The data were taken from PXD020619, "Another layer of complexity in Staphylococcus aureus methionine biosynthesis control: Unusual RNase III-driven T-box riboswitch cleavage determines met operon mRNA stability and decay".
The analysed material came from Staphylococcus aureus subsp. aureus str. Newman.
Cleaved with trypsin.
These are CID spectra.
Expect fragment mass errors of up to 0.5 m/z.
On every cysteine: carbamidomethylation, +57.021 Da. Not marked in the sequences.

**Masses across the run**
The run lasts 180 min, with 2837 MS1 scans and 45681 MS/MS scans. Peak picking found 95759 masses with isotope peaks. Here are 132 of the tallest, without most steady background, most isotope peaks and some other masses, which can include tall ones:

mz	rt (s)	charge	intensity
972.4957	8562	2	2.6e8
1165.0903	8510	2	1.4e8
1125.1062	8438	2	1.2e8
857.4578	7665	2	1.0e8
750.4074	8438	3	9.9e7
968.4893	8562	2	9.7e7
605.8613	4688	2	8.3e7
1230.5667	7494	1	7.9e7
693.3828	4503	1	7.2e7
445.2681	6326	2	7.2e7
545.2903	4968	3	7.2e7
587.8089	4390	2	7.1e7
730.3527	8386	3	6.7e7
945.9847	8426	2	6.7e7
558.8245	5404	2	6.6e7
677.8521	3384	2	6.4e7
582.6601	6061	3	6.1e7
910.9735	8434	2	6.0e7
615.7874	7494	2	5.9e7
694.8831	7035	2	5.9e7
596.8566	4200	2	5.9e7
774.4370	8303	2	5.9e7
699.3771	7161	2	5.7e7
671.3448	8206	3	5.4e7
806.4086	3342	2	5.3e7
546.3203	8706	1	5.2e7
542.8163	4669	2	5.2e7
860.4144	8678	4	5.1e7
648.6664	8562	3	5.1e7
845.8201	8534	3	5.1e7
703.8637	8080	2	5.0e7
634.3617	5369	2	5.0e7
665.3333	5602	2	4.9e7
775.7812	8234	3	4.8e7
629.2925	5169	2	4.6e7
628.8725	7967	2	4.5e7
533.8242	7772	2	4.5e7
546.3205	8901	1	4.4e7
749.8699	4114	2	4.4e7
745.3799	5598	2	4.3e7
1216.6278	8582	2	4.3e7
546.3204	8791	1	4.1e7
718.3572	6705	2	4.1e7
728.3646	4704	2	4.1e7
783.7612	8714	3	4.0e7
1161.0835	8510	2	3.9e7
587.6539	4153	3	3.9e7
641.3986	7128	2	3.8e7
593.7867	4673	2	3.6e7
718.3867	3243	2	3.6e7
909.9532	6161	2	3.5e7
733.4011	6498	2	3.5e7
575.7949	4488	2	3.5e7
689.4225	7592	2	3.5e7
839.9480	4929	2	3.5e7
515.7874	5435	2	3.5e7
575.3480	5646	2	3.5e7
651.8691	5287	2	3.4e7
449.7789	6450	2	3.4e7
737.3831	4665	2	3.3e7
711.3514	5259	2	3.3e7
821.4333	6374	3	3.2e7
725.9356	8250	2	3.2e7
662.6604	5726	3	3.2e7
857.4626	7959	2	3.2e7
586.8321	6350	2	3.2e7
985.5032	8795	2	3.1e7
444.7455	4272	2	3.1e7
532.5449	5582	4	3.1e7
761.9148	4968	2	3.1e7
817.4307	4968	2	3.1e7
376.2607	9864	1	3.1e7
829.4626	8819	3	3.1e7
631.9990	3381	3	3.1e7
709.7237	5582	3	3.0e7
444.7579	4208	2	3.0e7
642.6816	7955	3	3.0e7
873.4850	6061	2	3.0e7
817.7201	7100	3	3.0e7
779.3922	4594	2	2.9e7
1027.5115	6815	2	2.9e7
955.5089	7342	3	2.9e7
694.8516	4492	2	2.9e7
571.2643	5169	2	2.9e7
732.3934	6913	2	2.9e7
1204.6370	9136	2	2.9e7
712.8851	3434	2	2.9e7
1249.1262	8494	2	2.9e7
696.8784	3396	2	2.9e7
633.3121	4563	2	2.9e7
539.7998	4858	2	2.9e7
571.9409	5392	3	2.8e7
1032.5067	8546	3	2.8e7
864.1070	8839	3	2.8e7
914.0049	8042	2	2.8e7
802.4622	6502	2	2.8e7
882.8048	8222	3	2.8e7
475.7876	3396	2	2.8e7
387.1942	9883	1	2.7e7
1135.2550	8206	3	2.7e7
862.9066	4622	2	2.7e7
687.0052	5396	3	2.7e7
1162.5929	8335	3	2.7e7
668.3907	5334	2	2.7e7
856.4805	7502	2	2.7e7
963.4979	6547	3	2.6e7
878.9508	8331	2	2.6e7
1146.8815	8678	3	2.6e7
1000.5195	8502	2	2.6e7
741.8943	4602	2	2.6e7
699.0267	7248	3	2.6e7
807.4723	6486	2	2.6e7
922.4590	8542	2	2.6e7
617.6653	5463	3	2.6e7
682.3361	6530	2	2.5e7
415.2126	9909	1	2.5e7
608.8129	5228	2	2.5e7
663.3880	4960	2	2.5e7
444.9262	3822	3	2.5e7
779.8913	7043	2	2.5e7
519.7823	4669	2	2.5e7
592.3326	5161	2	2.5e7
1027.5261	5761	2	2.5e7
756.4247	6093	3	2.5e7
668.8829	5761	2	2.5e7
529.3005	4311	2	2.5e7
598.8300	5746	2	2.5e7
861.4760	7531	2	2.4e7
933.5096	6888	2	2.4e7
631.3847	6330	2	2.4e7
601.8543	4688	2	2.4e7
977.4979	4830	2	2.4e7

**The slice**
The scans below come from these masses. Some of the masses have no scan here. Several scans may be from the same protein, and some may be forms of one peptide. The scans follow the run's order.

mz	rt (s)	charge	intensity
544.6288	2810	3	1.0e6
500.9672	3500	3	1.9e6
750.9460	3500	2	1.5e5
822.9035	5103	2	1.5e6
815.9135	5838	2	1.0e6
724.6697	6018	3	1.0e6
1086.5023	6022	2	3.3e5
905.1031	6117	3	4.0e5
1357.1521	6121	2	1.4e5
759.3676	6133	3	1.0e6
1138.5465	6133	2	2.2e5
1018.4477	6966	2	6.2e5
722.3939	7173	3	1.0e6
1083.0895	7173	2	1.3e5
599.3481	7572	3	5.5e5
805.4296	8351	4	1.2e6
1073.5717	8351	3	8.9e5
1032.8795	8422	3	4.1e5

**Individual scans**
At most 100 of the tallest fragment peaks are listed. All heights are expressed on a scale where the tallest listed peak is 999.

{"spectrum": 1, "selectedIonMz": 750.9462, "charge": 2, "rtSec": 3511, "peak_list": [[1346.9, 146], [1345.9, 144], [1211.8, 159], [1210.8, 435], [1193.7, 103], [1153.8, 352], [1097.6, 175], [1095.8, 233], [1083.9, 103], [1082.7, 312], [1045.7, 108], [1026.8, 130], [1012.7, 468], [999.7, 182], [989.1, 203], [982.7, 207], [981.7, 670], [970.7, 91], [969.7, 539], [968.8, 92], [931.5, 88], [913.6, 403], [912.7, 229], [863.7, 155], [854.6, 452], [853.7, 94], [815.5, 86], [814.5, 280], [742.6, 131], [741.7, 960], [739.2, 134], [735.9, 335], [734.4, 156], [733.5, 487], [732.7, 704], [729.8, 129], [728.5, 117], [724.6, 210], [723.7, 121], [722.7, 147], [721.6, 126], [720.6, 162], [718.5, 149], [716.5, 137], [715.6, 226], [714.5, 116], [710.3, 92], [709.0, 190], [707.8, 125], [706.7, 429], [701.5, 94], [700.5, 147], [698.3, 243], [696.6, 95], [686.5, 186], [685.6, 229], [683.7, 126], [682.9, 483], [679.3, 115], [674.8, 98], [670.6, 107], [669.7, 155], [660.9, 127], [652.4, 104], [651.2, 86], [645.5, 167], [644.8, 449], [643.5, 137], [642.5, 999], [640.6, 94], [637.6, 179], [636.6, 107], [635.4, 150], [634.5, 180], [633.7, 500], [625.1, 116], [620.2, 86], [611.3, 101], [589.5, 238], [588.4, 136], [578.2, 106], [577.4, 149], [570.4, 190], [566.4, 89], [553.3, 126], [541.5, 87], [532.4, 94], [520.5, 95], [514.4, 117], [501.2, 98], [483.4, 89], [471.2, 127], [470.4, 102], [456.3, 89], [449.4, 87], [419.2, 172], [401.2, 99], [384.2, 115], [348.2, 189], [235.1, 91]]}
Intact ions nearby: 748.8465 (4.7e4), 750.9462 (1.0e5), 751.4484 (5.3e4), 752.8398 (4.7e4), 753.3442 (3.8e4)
Match: SFLALDK[+8.0142]ENAIK[+8.0142]K[+8.0142]
Estimated confidence: 99%
Other candidates: nothing close
From: Glutamyl-tRNA(Gln) amidotransferase subunit A (gatA, A6QIC8)
Interpreted peaks: b2 = 235.1, b3 = 348.2, b5-H2O = 514.4, b5 = 532.4, y5 = 589.5, y6-H2O = 700.5, y6 = 718.5, parent-H2O++ = 741.7, y7 = 854.6, b8 = 912.7, y8 = 969.7, y8 M+1 = 970.7, b9 = 1026.8, y9 = 1082.7, y9 M+1 = 1083.9, b10 = 1097.6, y10 = 1153.8, b11-NH3 = 1193.7, b11 = 1210.8, b11 M+1 = 1211.8, b12 = 1346.9

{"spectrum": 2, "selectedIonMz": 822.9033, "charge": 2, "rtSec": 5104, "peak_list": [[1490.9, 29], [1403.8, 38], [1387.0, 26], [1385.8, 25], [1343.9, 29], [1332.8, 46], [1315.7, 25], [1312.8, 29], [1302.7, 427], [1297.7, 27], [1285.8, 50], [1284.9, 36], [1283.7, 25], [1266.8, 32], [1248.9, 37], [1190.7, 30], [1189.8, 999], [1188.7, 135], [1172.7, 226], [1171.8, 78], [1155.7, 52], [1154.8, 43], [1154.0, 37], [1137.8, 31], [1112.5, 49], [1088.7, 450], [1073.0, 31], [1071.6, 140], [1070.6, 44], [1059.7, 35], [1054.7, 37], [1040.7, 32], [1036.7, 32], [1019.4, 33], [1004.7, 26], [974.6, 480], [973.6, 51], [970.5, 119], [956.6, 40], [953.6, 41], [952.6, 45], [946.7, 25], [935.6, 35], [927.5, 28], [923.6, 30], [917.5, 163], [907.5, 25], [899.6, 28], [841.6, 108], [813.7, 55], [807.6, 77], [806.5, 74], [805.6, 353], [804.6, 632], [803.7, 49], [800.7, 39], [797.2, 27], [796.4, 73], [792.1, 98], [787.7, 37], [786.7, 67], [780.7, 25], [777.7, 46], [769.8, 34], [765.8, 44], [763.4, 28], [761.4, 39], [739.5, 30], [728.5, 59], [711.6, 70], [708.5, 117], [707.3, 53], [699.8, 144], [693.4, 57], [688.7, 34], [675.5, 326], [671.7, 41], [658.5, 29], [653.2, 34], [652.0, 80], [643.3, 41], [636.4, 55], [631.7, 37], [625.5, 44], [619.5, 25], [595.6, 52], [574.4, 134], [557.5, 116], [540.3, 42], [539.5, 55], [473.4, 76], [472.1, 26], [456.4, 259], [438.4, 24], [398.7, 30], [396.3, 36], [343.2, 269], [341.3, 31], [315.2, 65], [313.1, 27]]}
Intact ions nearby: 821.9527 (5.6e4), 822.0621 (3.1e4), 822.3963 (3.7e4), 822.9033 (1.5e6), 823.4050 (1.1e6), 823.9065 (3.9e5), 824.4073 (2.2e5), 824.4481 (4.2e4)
Match: DNIITNGLETTCASK[+8.0142]
Estimated confidence: 99%
Other candidates: nothing close
From: Glutamyl-tRNA(Gln) amidotransferase subunit A (gatA, A6QIC8)
Interpreted peaks: a3 = 315.2, b3 = 343.2, b4-H2O = 438.4, b4 = 456.4, y4 = 473.4, b5-H2O = 539.5, b5 = 557.5, y5 = 574.4, y12++ = 652.0, y6 = 675.5, y13++ = 708.5, b7-NH3 = 711.6, b7 = 728.5, y7 = 804.6, y7 M+1 = 805.6, b8 = 841.6, y8-H2O = 899.6, y8 = 917.5, b9-H2O = 952.6, y9-H2O = 956.6, b9 = 970.5, y9 = 974.6, b10-NH3 = 1054.7, y10-H2O = 1070.6, b10 = 1071.6, y10 = 1088.7, b11-H2O = 1154.8, b11-NH3 = 1155.7, y11-H2O = 1171.8, b11 = 1172.7, y11 = 1189.8, y11 M+1 = 1190.7, y12-NH3 = 1285.8, y12 = 1302.7, b12-NH3 = 1315.7, b12 = 1332.8, b13-H2O = 1385.8, b13-H2O M+1 = 1387.0, b13 = 1403.8, b14 = 1490.9

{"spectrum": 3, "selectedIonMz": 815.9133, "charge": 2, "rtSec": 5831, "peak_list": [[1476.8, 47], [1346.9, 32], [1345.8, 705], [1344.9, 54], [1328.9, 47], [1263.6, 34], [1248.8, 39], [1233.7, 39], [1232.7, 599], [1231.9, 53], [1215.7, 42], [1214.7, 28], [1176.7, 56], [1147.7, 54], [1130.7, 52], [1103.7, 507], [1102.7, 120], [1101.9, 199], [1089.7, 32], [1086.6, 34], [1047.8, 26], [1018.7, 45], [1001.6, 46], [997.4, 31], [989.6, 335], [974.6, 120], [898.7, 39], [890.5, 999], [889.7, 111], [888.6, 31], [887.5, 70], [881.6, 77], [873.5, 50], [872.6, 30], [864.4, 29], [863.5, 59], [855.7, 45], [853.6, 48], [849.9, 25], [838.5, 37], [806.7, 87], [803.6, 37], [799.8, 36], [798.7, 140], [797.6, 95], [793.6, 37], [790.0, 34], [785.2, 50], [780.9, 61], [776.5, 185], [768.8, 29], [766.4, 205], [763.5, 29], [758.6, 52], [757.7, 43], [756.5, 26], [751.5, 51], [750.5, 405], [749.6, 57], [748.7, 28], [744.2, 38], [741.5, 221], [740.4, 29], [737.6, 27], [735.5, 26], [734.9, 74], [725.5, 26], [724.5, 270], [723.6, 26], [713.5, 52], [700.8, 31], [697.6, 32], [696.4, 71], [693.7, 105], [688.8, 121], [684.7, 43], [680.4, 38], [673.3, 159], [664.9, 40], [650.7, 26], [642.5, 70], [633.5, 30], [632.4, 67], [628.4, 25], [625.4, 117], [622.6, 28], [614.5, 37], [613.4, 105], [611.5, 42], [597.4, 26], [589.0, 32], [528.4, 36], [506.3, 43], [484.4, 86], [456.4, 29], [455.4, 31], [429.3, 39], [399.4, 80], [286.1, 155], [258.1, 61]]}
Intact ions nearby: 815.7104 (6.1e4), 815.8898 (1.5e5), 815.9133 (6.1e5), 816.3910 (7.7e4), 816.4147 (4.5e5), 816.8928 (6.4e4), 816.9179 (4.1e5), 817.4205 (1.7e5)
Match: VWIENVNYEDTIK[+8.0142]
Estimated confidence: 99%
Other candidates: nothing close
From: Aldo/keto reductase family protein (NWMN_2104, A0A0H3KEC0)
Interpreted peaks: b2 = 286.1, b3 = 399.4, y4 = 484.4, b4 = 528.4, y5 = 613.4, b5-NH3 = 625.4, b5 = 642.5, y11++ = 673.3, a6 = 713.5, b6-NH3 = 724.5, b6-NH3 M+1 = 725.5, b6 = 741.5, y12++ = 766.4, y6 = 776.5, b7-NH3 = 838.5, b7 = 855.7, y7-H2O = 872.6, y7-NH3 = 873.5, y7 = 890.5, y8 = 989.6, b8-NH3 = 1001.6, b8 = 1018.7, y9-NH3 = 1086.6, y9 = 1103.7, b9-NH3 = 1130.7, b9 = 1147.7, y10-H2O = 1214.7, y10-NH3 = 1215.7, y10 = 1232.7, y10 M+1 = 1233.7, y11 = 1345.8, y11 M+1 = 1346.9, b12 = 1476.8

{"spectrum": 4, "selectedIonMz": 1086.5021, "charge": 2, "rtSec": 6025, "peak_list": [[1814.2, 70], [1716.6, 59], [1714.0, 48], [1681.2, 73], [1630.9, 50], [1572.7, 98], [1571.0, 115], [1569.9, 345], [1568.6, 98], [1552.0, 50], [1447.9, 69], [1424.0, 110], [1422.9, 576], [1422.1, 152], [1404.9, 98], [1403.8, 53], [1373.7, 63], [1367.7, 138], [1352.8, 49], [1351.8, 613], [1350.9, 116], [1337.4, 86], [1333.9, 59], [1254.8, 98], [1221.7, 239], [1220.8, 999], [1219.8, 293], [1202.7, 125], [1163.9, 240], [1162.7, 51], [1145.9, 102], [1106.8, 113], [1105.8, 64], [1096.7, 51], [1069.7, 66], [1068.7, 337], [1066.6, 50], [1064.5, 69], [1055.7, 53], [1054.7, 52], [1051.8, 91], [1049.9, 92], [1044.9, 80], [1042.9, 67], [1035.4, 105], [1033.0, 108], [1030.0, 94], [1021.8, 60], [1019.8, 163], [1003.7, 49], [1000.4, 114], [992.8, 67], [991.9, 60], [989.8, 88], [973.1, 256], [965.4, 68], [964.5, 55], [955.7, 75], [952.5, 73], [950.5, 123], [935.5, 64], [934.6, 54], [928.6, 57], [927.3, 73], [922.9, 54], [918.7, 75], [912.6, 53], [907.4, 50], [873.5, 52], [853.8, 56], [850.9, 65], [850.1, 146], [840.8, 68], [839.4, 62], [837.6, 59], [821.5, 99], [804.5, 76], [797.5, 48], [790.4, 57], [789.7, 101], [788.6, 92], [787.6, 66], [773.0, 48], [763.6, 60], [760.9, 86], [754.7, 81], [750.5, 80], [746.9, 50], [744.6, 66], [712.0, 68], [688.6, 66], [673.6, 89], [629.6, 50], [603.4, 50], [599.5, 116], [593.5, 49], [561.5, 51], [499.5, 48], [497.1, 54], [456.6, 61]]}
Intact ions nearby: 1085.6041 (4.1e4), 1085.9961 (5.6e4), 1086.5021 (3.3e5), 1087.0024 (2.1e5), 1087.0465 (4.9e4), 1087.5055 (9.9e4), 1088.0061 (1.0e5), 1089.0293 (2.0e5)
Match: LNMDEFAMGGSTETSYFK[+8.0142]K[+8.0142]
Estimated confidence: 99%
Other candidates: nothing close
From: Glutamyl-tRNA(Gln) amidotransferase subunit A (gatA, A6QIC8)
Interpreted peaks: b5 = 603.4, y5 = 688.6, b6 = 750.5, y6 = 789.7, b7-NH3 = 804.5, b7 = 821.5, y15++ = 850.1, y7 = 918.7, b8-H2O = 934.6, b8-NH3 = 935.5, b8 = 952.5, y17++ = 973.1, y8 = 1019.8, b10 = 1066.6, y9 = 1106.8, y10 = 1163.9, y11-H2O = 1202.7, y11 = 1220.8, y11 M+1 = 1221.7, b12 = 1254.8, y12-H2O = 1333.9, y12 = 1351.8, y12 M+1 = 1352.8, y13-H2O = 1404.9, y13 = 1422.9, y13 M+1 = 1424.0, y14 = 1569.9, y14 M+1 = 1571.0

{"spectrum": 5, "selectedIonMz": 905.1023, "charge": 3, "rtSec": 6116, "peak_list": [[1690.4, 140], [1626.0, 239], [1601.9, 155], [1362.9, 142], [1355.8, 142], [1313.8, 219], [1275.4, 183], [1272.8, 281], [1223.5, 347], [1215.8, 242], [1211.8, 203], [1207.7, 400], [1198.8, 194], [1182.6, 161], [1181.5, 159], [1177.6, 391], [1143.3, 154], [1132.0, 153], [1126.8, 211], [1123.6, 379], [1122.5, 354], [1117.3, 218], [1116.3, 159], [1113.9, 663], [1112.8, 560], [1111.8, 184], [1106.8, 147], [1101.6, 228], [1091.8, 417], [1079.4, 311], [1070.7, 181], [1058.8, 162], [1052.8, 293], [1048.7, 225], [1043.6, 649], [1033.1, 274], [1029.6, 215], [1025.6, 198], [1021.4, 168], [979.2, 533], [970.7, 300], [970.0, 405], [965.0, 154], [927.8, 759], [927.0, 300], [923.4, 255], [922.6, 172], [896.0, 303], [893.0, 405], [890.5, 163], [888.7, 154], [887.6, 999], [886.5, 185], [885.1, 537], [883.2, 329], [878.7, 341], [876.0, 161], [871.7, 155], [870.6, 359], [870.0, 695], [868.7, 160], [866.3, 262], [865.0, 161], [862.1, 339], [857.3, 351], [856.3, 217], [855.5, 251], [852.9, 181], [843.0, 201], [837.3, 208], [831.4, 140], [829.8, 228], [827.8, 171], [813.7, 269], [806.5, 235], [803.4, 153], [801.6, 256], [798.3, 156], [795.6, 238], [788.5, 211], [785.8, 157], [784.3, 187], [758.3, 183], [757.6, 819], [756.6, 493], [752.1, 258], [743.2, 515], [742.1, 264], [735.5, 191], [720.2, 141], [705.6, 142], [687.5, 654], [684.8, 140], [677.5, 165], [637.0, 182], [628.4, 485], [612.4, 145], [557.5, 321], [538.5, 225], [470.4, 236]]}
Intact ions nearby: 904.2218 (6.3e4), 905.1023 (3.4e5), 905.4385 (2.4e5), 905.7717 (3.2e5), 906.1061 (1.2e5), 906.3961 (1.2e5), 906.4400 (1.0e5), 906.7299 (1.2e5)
Match: HIDTAQSYLNETEVGQGIEASGIDR[+10.0083]
Estimated confidence: 99%
Other candidates: nothing close
From: Aldo/keto reductase family protein (NWMN_2104, A0A0H3KEC0)
Interpreted peaks: y4 = 470.4, b5 = 538.5, y5 = 557.5, y6 = 628.4, b11++ = 637.0, b12++ = 687.5, b7-H2O = 735.5, b13-H2O++ = 743.2, b13++ = 752.1, y7 = 757.6, b14++ = 801.6, y16++ = 843.0, y8 = 870.6, y8 M+1 = 871.7, b17++ = 922.6, y9 = 927.8, b18++ = 979.2, b9 = 1029.6, b19++ = 1043.6, b20++ = 1079.4, y11 = 1112.8, b21-H2O++ = 1113.9, b21++ = 1122.5, b10-NH3 = 1126.8, b23++ = 1207.7, y12 = 1211.8, b11 = 1272.8, b14 = 1601.9

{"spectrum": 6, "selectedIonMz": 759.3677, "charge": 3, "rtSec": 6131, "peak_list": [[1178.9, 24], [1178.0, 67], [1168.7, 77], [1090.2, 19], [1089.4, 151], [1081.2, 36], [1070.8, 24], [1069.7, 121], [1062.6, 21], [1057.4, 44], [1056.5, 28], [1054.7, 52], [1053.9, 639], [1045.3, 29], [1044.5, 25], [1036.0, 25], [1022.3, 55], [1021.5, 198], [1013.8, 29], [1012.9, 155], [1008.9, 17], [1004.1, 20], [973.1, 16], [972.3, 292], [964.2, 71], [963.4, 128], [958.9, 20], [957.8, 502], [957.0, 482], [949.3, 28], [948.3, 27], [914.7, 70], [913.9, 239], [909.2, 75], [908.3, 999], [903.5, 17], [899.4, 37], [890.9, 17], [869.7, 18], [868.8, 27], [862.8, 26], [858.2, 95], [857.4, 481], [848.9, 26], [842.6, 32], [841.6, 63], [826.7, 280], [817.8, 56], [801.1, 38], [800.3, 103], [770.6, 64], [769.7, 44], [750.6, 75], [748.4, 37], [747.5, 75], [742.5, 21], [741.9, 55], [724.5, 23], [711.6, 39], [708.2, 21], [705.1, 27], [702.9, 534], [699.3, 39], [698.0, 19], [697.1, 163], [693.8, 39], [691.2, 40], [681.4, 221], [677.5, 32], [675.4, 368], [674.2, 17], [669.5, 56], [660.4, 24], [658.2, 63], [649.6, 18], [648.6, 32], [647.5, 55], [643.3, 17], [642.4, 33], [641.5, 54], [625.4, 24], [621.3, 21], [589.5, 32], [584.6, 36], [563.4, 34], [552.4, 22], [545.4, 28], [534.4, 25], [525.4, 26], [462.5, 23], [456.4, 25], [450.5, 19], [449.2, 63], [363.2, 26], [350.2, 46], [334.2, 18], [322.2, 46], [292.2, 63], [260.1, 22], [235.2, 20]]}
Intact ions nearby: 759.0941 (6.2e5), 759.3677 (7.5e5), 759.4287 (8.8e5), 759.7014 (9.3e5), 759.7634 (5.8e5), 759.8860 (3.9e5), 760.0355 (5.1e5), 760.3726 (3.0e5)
Match: VAYQYETQYNLHDVYEKL
Estimated confidence: 99%
Other candidates: nothing close
From: Glutamyl-tRNA(Gln) amidotransferase subunit A (gatA, A6QIC8)
Interpreted peaks: y2 = 260.1, y4 = 552.4, b5 = 625.4, y10++ = 647.5, y16+++ = 702.9, y13++ = 826.7, y14++ = 908.3, y15-NH3++ or y15-H2O++ = 963.4, y15++ = 972.3, y16++ = 1053.9, y17++ = 1089.4

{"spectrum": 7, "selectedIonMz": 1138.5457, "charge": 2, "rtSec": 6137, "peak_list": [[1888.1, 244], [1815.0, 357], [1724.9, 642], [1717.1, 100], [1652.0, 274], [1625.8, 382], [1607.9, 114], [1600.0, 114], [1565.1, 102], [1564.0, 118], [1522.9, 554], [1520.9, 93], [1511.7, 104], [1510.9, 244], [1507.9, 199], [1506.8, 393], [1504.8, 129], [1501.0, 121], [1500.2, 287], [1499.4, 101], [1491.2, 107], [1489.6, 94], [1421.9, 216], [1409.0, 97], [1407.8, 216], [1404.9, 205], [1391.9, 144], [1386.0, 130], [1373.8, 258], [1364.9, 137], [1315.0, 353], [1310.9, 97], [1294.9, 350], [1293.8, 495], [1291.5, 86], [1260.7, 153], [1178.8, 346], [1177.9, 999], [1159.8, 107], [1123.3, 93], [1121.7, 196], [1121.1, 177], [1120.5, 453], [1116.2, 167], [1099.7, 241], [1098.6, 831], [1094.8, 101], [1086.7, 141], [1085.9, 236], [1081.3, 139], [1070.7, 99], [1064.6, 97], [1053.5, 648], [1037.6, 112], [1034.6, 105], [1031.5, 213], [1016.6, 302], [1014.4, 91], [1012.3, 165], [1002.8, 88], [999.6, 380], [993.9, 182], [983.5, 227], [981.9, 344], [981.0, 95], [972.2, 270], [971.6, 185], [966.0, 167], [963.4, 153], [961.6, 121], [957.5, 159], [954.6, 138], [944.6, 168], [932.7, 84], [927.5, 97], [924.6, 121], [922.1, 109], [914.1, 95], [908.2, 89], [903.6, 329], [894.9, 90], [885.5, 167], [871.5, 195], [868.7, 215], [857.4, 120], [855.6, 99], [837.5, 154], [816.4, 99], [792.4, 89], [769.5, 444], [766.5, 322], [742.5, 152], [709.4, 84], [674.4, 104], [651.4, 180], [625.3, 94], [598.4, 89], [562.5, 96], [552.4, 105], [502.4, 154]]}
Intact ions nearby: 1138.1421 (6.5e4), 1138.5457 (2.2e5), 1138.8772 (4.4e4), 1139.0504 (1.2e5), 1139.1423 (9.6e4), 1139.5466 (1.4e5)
The same neutral mass as scan 6, at another charge and at about the same time. Recurring here: scan 6's y4, y14++, y15++ and y16++.
Match: VAYQYETQYNLHDVYEKL
Estimated confidence: 99%
Other candidates: nothing close
From: Glutamyl-tRNA(Gln) amidotransferase subunit A (gatA, A6QIC8)
Interpreted peaks: y4 = 552.4, y5 = 651.4, y6 = 766.5, b7-H2O = 837.5, b7 = 855.6, y7 = 903.6, y14++ = 908.2, y15++ = 972.2, b8 = 983.5, y8 = 1016.6, y16++ = 1053.5, b10 = 1260.7, y10 = 1293.8, y10 M+1 = 1294.9, b11 = 1373.8, y11 = 1421.9, y12-H2O = 1504.8, b12 = 1510.9, y12 = 1522.9, b13-H2O = 1607.9, b13 = 1625.8, y13 = 1652.0, b14 = 1724.9, y14 = 1815.0, b15 = 1888.1

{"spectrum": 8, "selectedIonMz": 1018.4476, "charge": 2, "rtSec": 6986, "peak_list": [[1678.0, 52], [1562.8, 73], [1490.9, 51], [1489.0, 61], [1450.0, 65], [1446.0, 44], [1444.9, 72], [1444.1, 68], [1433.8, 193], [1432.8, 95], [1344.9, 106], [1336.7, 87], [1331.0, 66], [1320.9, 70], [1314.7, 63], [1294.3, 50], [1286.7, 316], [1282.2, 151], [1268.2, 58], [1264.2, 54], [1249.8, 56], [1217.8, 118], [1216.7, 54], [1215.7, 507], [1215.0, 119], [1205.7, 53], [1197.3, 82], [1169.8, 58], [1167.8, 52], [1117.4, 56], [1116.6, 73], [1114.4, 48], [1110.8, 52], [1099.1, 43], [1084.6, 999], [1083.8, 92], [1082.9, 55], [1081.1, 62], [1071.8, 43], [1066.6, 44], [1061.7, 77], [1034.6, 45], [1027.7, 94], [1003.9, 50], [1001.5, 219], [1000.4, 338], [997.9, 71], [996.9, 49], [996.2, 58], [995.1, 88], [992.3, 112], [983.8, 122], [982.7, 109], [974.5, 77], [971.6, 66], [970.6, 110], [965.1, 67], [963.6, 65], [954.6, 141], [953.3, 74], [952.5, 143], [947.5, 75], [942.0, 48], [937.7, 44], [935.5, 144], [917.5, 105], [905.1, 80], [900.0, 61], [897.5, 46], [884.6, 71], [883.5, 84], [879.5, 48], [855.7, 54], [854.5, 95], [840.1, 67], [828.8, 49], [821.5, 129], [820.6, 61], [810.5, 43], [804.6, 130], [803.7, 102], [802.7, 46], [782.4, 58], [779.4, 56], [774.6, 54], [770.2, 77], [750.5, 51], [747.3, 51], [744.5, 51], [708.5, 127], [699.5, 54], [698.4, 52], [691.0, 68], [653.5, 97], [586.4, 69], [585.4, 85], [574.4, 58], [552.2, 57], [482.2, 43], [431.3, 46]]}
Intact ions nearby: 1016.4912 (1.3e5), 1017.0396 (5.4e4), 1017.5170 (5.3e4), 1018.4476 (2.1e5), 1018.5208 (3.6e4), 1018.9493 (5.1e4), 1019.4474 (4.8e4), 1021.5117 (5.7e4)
Compared with scan 4, this peptide measures about 136.11 Da lighter. Recurring here: scan 4's b6, b7, b8 and b10. Shifted by that mass: scan 4's y6 to 653.5 (y5 here), y7 to 782.4 (y6 here), y8 to 883.5 (y7 here), y9 to 970.6 (y8 here), y10 to 1027.7 (y9 here).
Match: LNMDEFAMGGSTETSYFK[+8.0142]
Estimated confidence: 99%
Other candidates: nothing close
From: Glutamyl-tRNA(Gln) amidotransferase subunit A (gatA, A6QIC8)
Interpreted peaks: b5-H2O = 585.4, y5 = 653.5, y13-H2O++ = 708.5, b6 = 750.5, y6 = 782.4, b7 = 821.5, y7 = 883.5, b8-NH3 = 935.5, b8 = 952.5, b8 M+1 = 953.3, y8 = 970.6, y8 M+1 = 971.6, y9 = 1027.7, b10 = 1066.6, y10 = 1084.6, y11 = 1215.7, y11 M+1 = 1216.7, y12 = 1286.7, y13 = 1433.8, y14 = 1562.8

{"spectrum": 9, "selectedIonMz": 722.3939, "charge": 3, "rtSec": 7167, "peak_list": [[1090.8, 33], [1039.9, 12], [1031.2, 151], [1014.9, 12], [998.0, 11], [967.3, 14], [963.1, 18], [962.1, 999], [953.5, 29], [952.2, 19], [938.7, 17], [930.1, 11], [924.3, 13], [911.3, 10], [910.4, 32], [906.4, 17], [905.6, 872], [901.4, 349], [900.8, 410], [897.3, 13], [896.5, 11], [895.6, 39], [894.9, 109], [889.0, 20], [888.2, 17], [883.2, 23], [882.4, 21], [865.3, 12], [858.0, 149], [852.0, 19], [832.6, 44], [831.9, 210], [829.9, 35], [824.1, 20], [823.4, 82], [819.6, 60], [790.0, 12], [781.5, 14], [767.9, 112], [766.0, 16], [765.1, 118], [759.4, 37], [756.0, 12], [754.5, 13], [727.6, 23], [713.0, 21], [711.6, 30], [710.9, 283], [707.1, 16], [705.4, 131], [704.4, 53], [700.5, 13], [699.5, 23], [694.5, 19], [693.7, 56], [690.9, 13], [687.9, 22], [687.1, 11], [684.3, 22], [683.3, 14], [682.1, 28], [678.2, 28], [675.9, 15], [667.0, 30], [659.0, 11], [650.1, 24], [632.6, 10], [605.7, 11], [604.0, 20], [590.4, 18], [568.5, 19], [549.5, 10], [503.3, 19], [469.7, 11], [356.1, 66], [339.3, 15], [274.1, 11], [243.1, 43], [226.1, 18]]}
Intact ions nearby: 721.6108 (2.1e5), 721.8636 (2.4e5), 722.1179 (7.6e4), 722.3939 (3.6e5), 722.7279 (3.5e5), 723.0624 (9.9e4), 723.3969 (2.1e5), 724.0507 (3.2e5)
Match: NQLFQNQLLQAIADK[+8.0142]YNK[+8.0142]
Estimated confidence: 99%
Other candidates: nothing close
From: Aldo/keto reductase family protein (NWMN_2104, A0A0H3KEC0)
Interpreted peaks: b2 = 243.1, b3 = 356.1, b11++ = 650.1, y12++ = 710.9, y13++ = 767.9, y14-NH3++ or y14-H2O++ = 823.4, y14++ = 831.9, y15++ = 905.6, y16++ = 962.1

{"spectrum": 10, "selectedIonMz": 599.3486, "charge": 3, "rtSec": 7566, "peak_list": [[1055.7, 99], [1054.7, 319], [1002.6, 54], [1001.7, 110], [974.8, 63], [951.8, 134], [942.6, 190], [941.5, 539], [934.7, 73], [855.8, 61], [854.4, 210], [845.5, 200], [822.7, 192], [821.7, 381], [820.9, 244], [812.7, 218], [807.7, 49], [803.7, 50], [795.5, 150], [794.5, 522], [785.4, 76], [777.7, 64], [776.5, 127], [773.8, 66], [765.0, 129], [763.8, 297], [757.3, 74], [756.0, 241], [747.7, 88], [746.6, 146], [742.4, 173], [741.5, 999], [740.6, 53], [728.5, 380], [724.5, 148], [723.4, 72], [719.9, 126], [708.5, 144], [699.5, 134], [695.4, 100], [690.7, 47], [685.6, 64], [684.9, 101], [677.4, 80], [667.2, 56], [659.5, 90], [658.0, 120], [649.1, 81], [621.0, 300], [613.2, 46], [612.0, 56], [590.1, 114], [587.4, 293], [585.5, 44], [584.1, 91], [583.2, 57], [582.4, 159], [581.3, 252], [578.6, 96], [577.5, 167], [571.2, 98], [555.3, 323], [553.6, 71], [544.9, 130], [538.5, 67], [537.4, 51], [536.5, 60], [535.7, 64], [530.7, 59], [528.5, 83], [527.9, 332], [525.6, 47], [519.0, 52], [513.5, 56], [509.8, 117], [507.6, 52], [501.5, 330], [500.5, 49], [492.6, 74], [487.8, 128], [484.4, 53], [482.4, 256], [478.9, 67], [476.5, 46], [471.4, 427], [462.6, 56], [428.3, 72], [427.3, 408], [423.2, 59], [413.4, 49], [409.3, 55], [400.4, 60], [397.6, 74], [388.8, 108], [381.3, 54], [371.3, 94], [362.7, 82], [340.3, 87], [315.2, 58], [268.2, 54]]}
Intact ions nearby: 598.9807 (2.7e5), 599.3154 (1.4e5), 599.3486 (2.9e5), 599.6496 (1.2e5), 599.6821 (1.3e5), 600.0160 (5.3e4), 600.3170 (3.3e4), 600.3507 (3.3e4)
Match: SIR[+10.0083]YESVENLLTLIK[+8.0142]
Estimated confidence: 99%
Other candidates: nothing close
From: Glutamyl-tRNA(Gln) amidotransferase subunit A (gatA, A6QIC8)
Interpreted peaks: y2 = 268.2, y3 = 381.3, y8++ = 476.5, y4 = 482.4, b8++ = 487.8, b9++ = 544.9, y5-H2O = 577.5, b11-H2O++ = 649.1, b11++ = 658.0, b5 = 659.5, y6-H2O = 690.7, y6 or b12++ = 708.5, b6 = 746.6, b6 M+1 = 747.7, b14-H2O++ = 812.7, b14++ = 821.7, b7 = 845.5, y8 = 951.8, b8 = 974.8

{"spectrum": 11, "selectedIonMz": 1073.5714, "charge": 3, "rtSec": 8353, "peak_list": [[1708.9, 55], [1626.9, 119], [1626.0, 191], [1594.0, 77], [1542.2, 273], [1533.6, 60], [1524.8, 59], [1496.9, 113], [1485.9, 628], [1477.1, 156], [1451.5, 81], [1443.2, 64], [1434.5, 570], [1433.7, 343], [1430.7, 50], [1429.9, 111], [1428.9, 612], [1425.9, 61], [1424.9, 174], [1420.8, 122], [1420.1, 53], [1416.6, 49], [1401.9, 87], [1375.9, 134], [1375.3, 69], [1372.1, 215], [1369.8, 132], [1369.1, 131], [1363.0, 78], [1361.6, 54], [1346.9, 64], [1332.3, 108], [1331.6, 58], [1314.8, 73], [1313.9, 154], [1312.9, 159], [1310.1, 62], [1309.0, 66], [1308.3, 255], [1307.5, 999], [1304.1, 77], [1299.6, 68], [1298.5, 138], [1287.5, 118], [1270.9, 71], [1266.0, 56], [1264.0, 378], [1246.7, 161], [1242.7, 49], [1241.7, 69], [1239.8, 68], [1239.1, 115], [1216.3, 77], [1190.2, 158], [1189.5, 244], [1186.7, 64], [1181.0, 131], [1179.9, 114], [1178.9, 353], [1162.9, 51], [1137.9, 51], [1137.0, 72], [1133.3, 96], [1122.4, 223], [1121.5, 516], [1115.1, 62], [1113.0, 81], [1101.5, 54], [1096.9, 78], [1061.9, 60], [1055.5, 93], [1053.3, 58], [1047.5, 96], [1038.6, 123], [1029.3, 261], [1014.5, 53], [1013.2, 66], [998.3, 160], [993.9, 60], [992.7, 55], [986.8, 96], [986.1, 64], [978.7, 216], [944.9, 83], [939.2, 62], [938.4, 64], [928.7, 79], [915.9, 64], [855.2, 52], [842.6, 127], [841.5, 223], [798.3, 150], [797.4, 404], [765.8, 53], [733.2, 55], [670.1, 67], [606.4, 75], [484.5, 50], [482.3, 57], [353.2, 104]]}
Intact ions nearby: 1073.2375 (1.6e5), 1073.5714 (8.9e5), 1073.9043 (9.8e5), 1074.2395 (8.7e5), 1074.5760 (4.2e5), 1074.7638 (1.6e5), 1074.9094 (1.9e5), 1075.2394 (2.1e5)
Match: K[+8.0142]LINESGIDLASNFDNR[+10.0083]PFIDVFLEPTK[+8.0142]
Estimated confidence: 99%
Other candidates: nothing close
From: Phosphoribosylformylglycinamidine cyclo-ligase (purM, A6QFS9)
Interpreted peaks: y3 = 353.2, y4 = 482.3, b5 = 606.4, y13++ = 797.4, y7 = 841.5, y7 M+1 = 842.6, y14++ = 855.2, y15++ = 928.7, b17-H2O++ = 944.9, b9 = 978.7, y17++ = 1029.3, y19++ = 1121.5, b11 = 1162.9, y20++ = 1178.9, b21-H2O++ = 1181.0, y22++ = 1264.0, y23-H2O++ = 1298.5, y23++ = 1307.5, b23++ = 1312.9, b13-NH3 = 1346.9, y24++ = 1372.1, b25-H2O++ = 1424.9, y25++ = 1428.9, b25++ = 1433.7, y27++ = 1542.2, y13 = 1594.0, b15 = 1626.0, b15 M+1 = 1626.9, y14 = 1708.9

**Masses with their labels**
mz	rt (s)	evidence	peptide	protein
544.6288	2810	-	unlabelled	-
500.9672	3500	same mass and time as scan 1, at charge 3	SFLALDK[+8.0142]ENAIK[+8.0142]K[+8.0142]	gatA
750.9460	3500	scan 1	SFLALDK[+8.0142]ENAIK[+8.0142]K[+8.0142]	gatA
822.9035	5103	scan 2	DNIITNGLETTCASK[+8.0142]	gatA
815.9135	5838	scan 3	VWIENVNYEDTIK[+8.0142]	Aldo/keto reductase family protein (A0A0H3KEC0)
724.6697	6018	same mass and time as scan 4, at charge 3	LNMDEFAMGGSTETSYFK[+8.0142]K[+8.0142]	gatA
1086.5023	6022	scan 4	LNMDEFAMGGSTETSYFK[+8.0142]K[+8.0142]	gatA
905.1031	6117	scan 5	HIDTAQSYLNETEVGQGIEASGIDR[+10.0083]	Aldo/keto reductase family protein (A0A0H3KEC0)
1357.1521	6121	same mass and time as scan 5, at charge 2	HIDTAQSYLNETEVGQGIEASGIDR[+10.0083]	Aldo/keto reductase family protein (A0A0H3KEC0)
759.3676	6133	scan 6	VAYQYETQYNLHDVYEKL	gatA
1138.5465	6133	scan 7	VAYQYETQYNLHDVYEKL	gatA
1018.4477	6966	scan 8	LNMDEFAMGGSTETSYFK[+8.0142]	gatA
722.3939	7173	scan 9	NQLFQNQLLQAIADK[+8.0142]YNK[+8.0142]	Aldo/keto reductase family protein (A0A0H3KEC0)
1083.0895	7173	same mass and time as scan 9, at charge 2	NQLFQNQLLQAIADK[+8.0142]YNK[+8.0142]	Aldo/keto reductase family protein (A0A0H3KEC0)
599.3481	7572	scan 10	SIR[+10.0083]YESVENLLTLIK[+8.0142]	gatA
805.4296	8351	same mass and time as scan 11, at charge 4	K[+8.0142]LINESGIDLASNFDNR[+10.0083]PFIDVFLEPTK[+8.0142]	purM
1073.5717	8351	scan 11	K[+8.0142]LINESGIDLASNFDNR[+10.0083]PFIDVFLEPTK[+8.0142]	purM
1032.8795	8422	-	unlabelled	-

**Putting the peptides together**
- Scans 1, 2, 4, 6, 7, 8 and 10: 6 peptides of Glutamyl-tRNA(Gln) amidotransferase subunit A (gatA, A6QIC8). These scans cover residues 2-16, 42-54, 80-94, 122-140 and 468-485 of its 485 residues.
- Scans 3, 5 and 9: 3 peptides of Aldo/keto reductase family protein (NWMN_2104, A0A0H3KEC0). These scans cover residues 41-65, 74-86 and 190-207 of its 282 residues.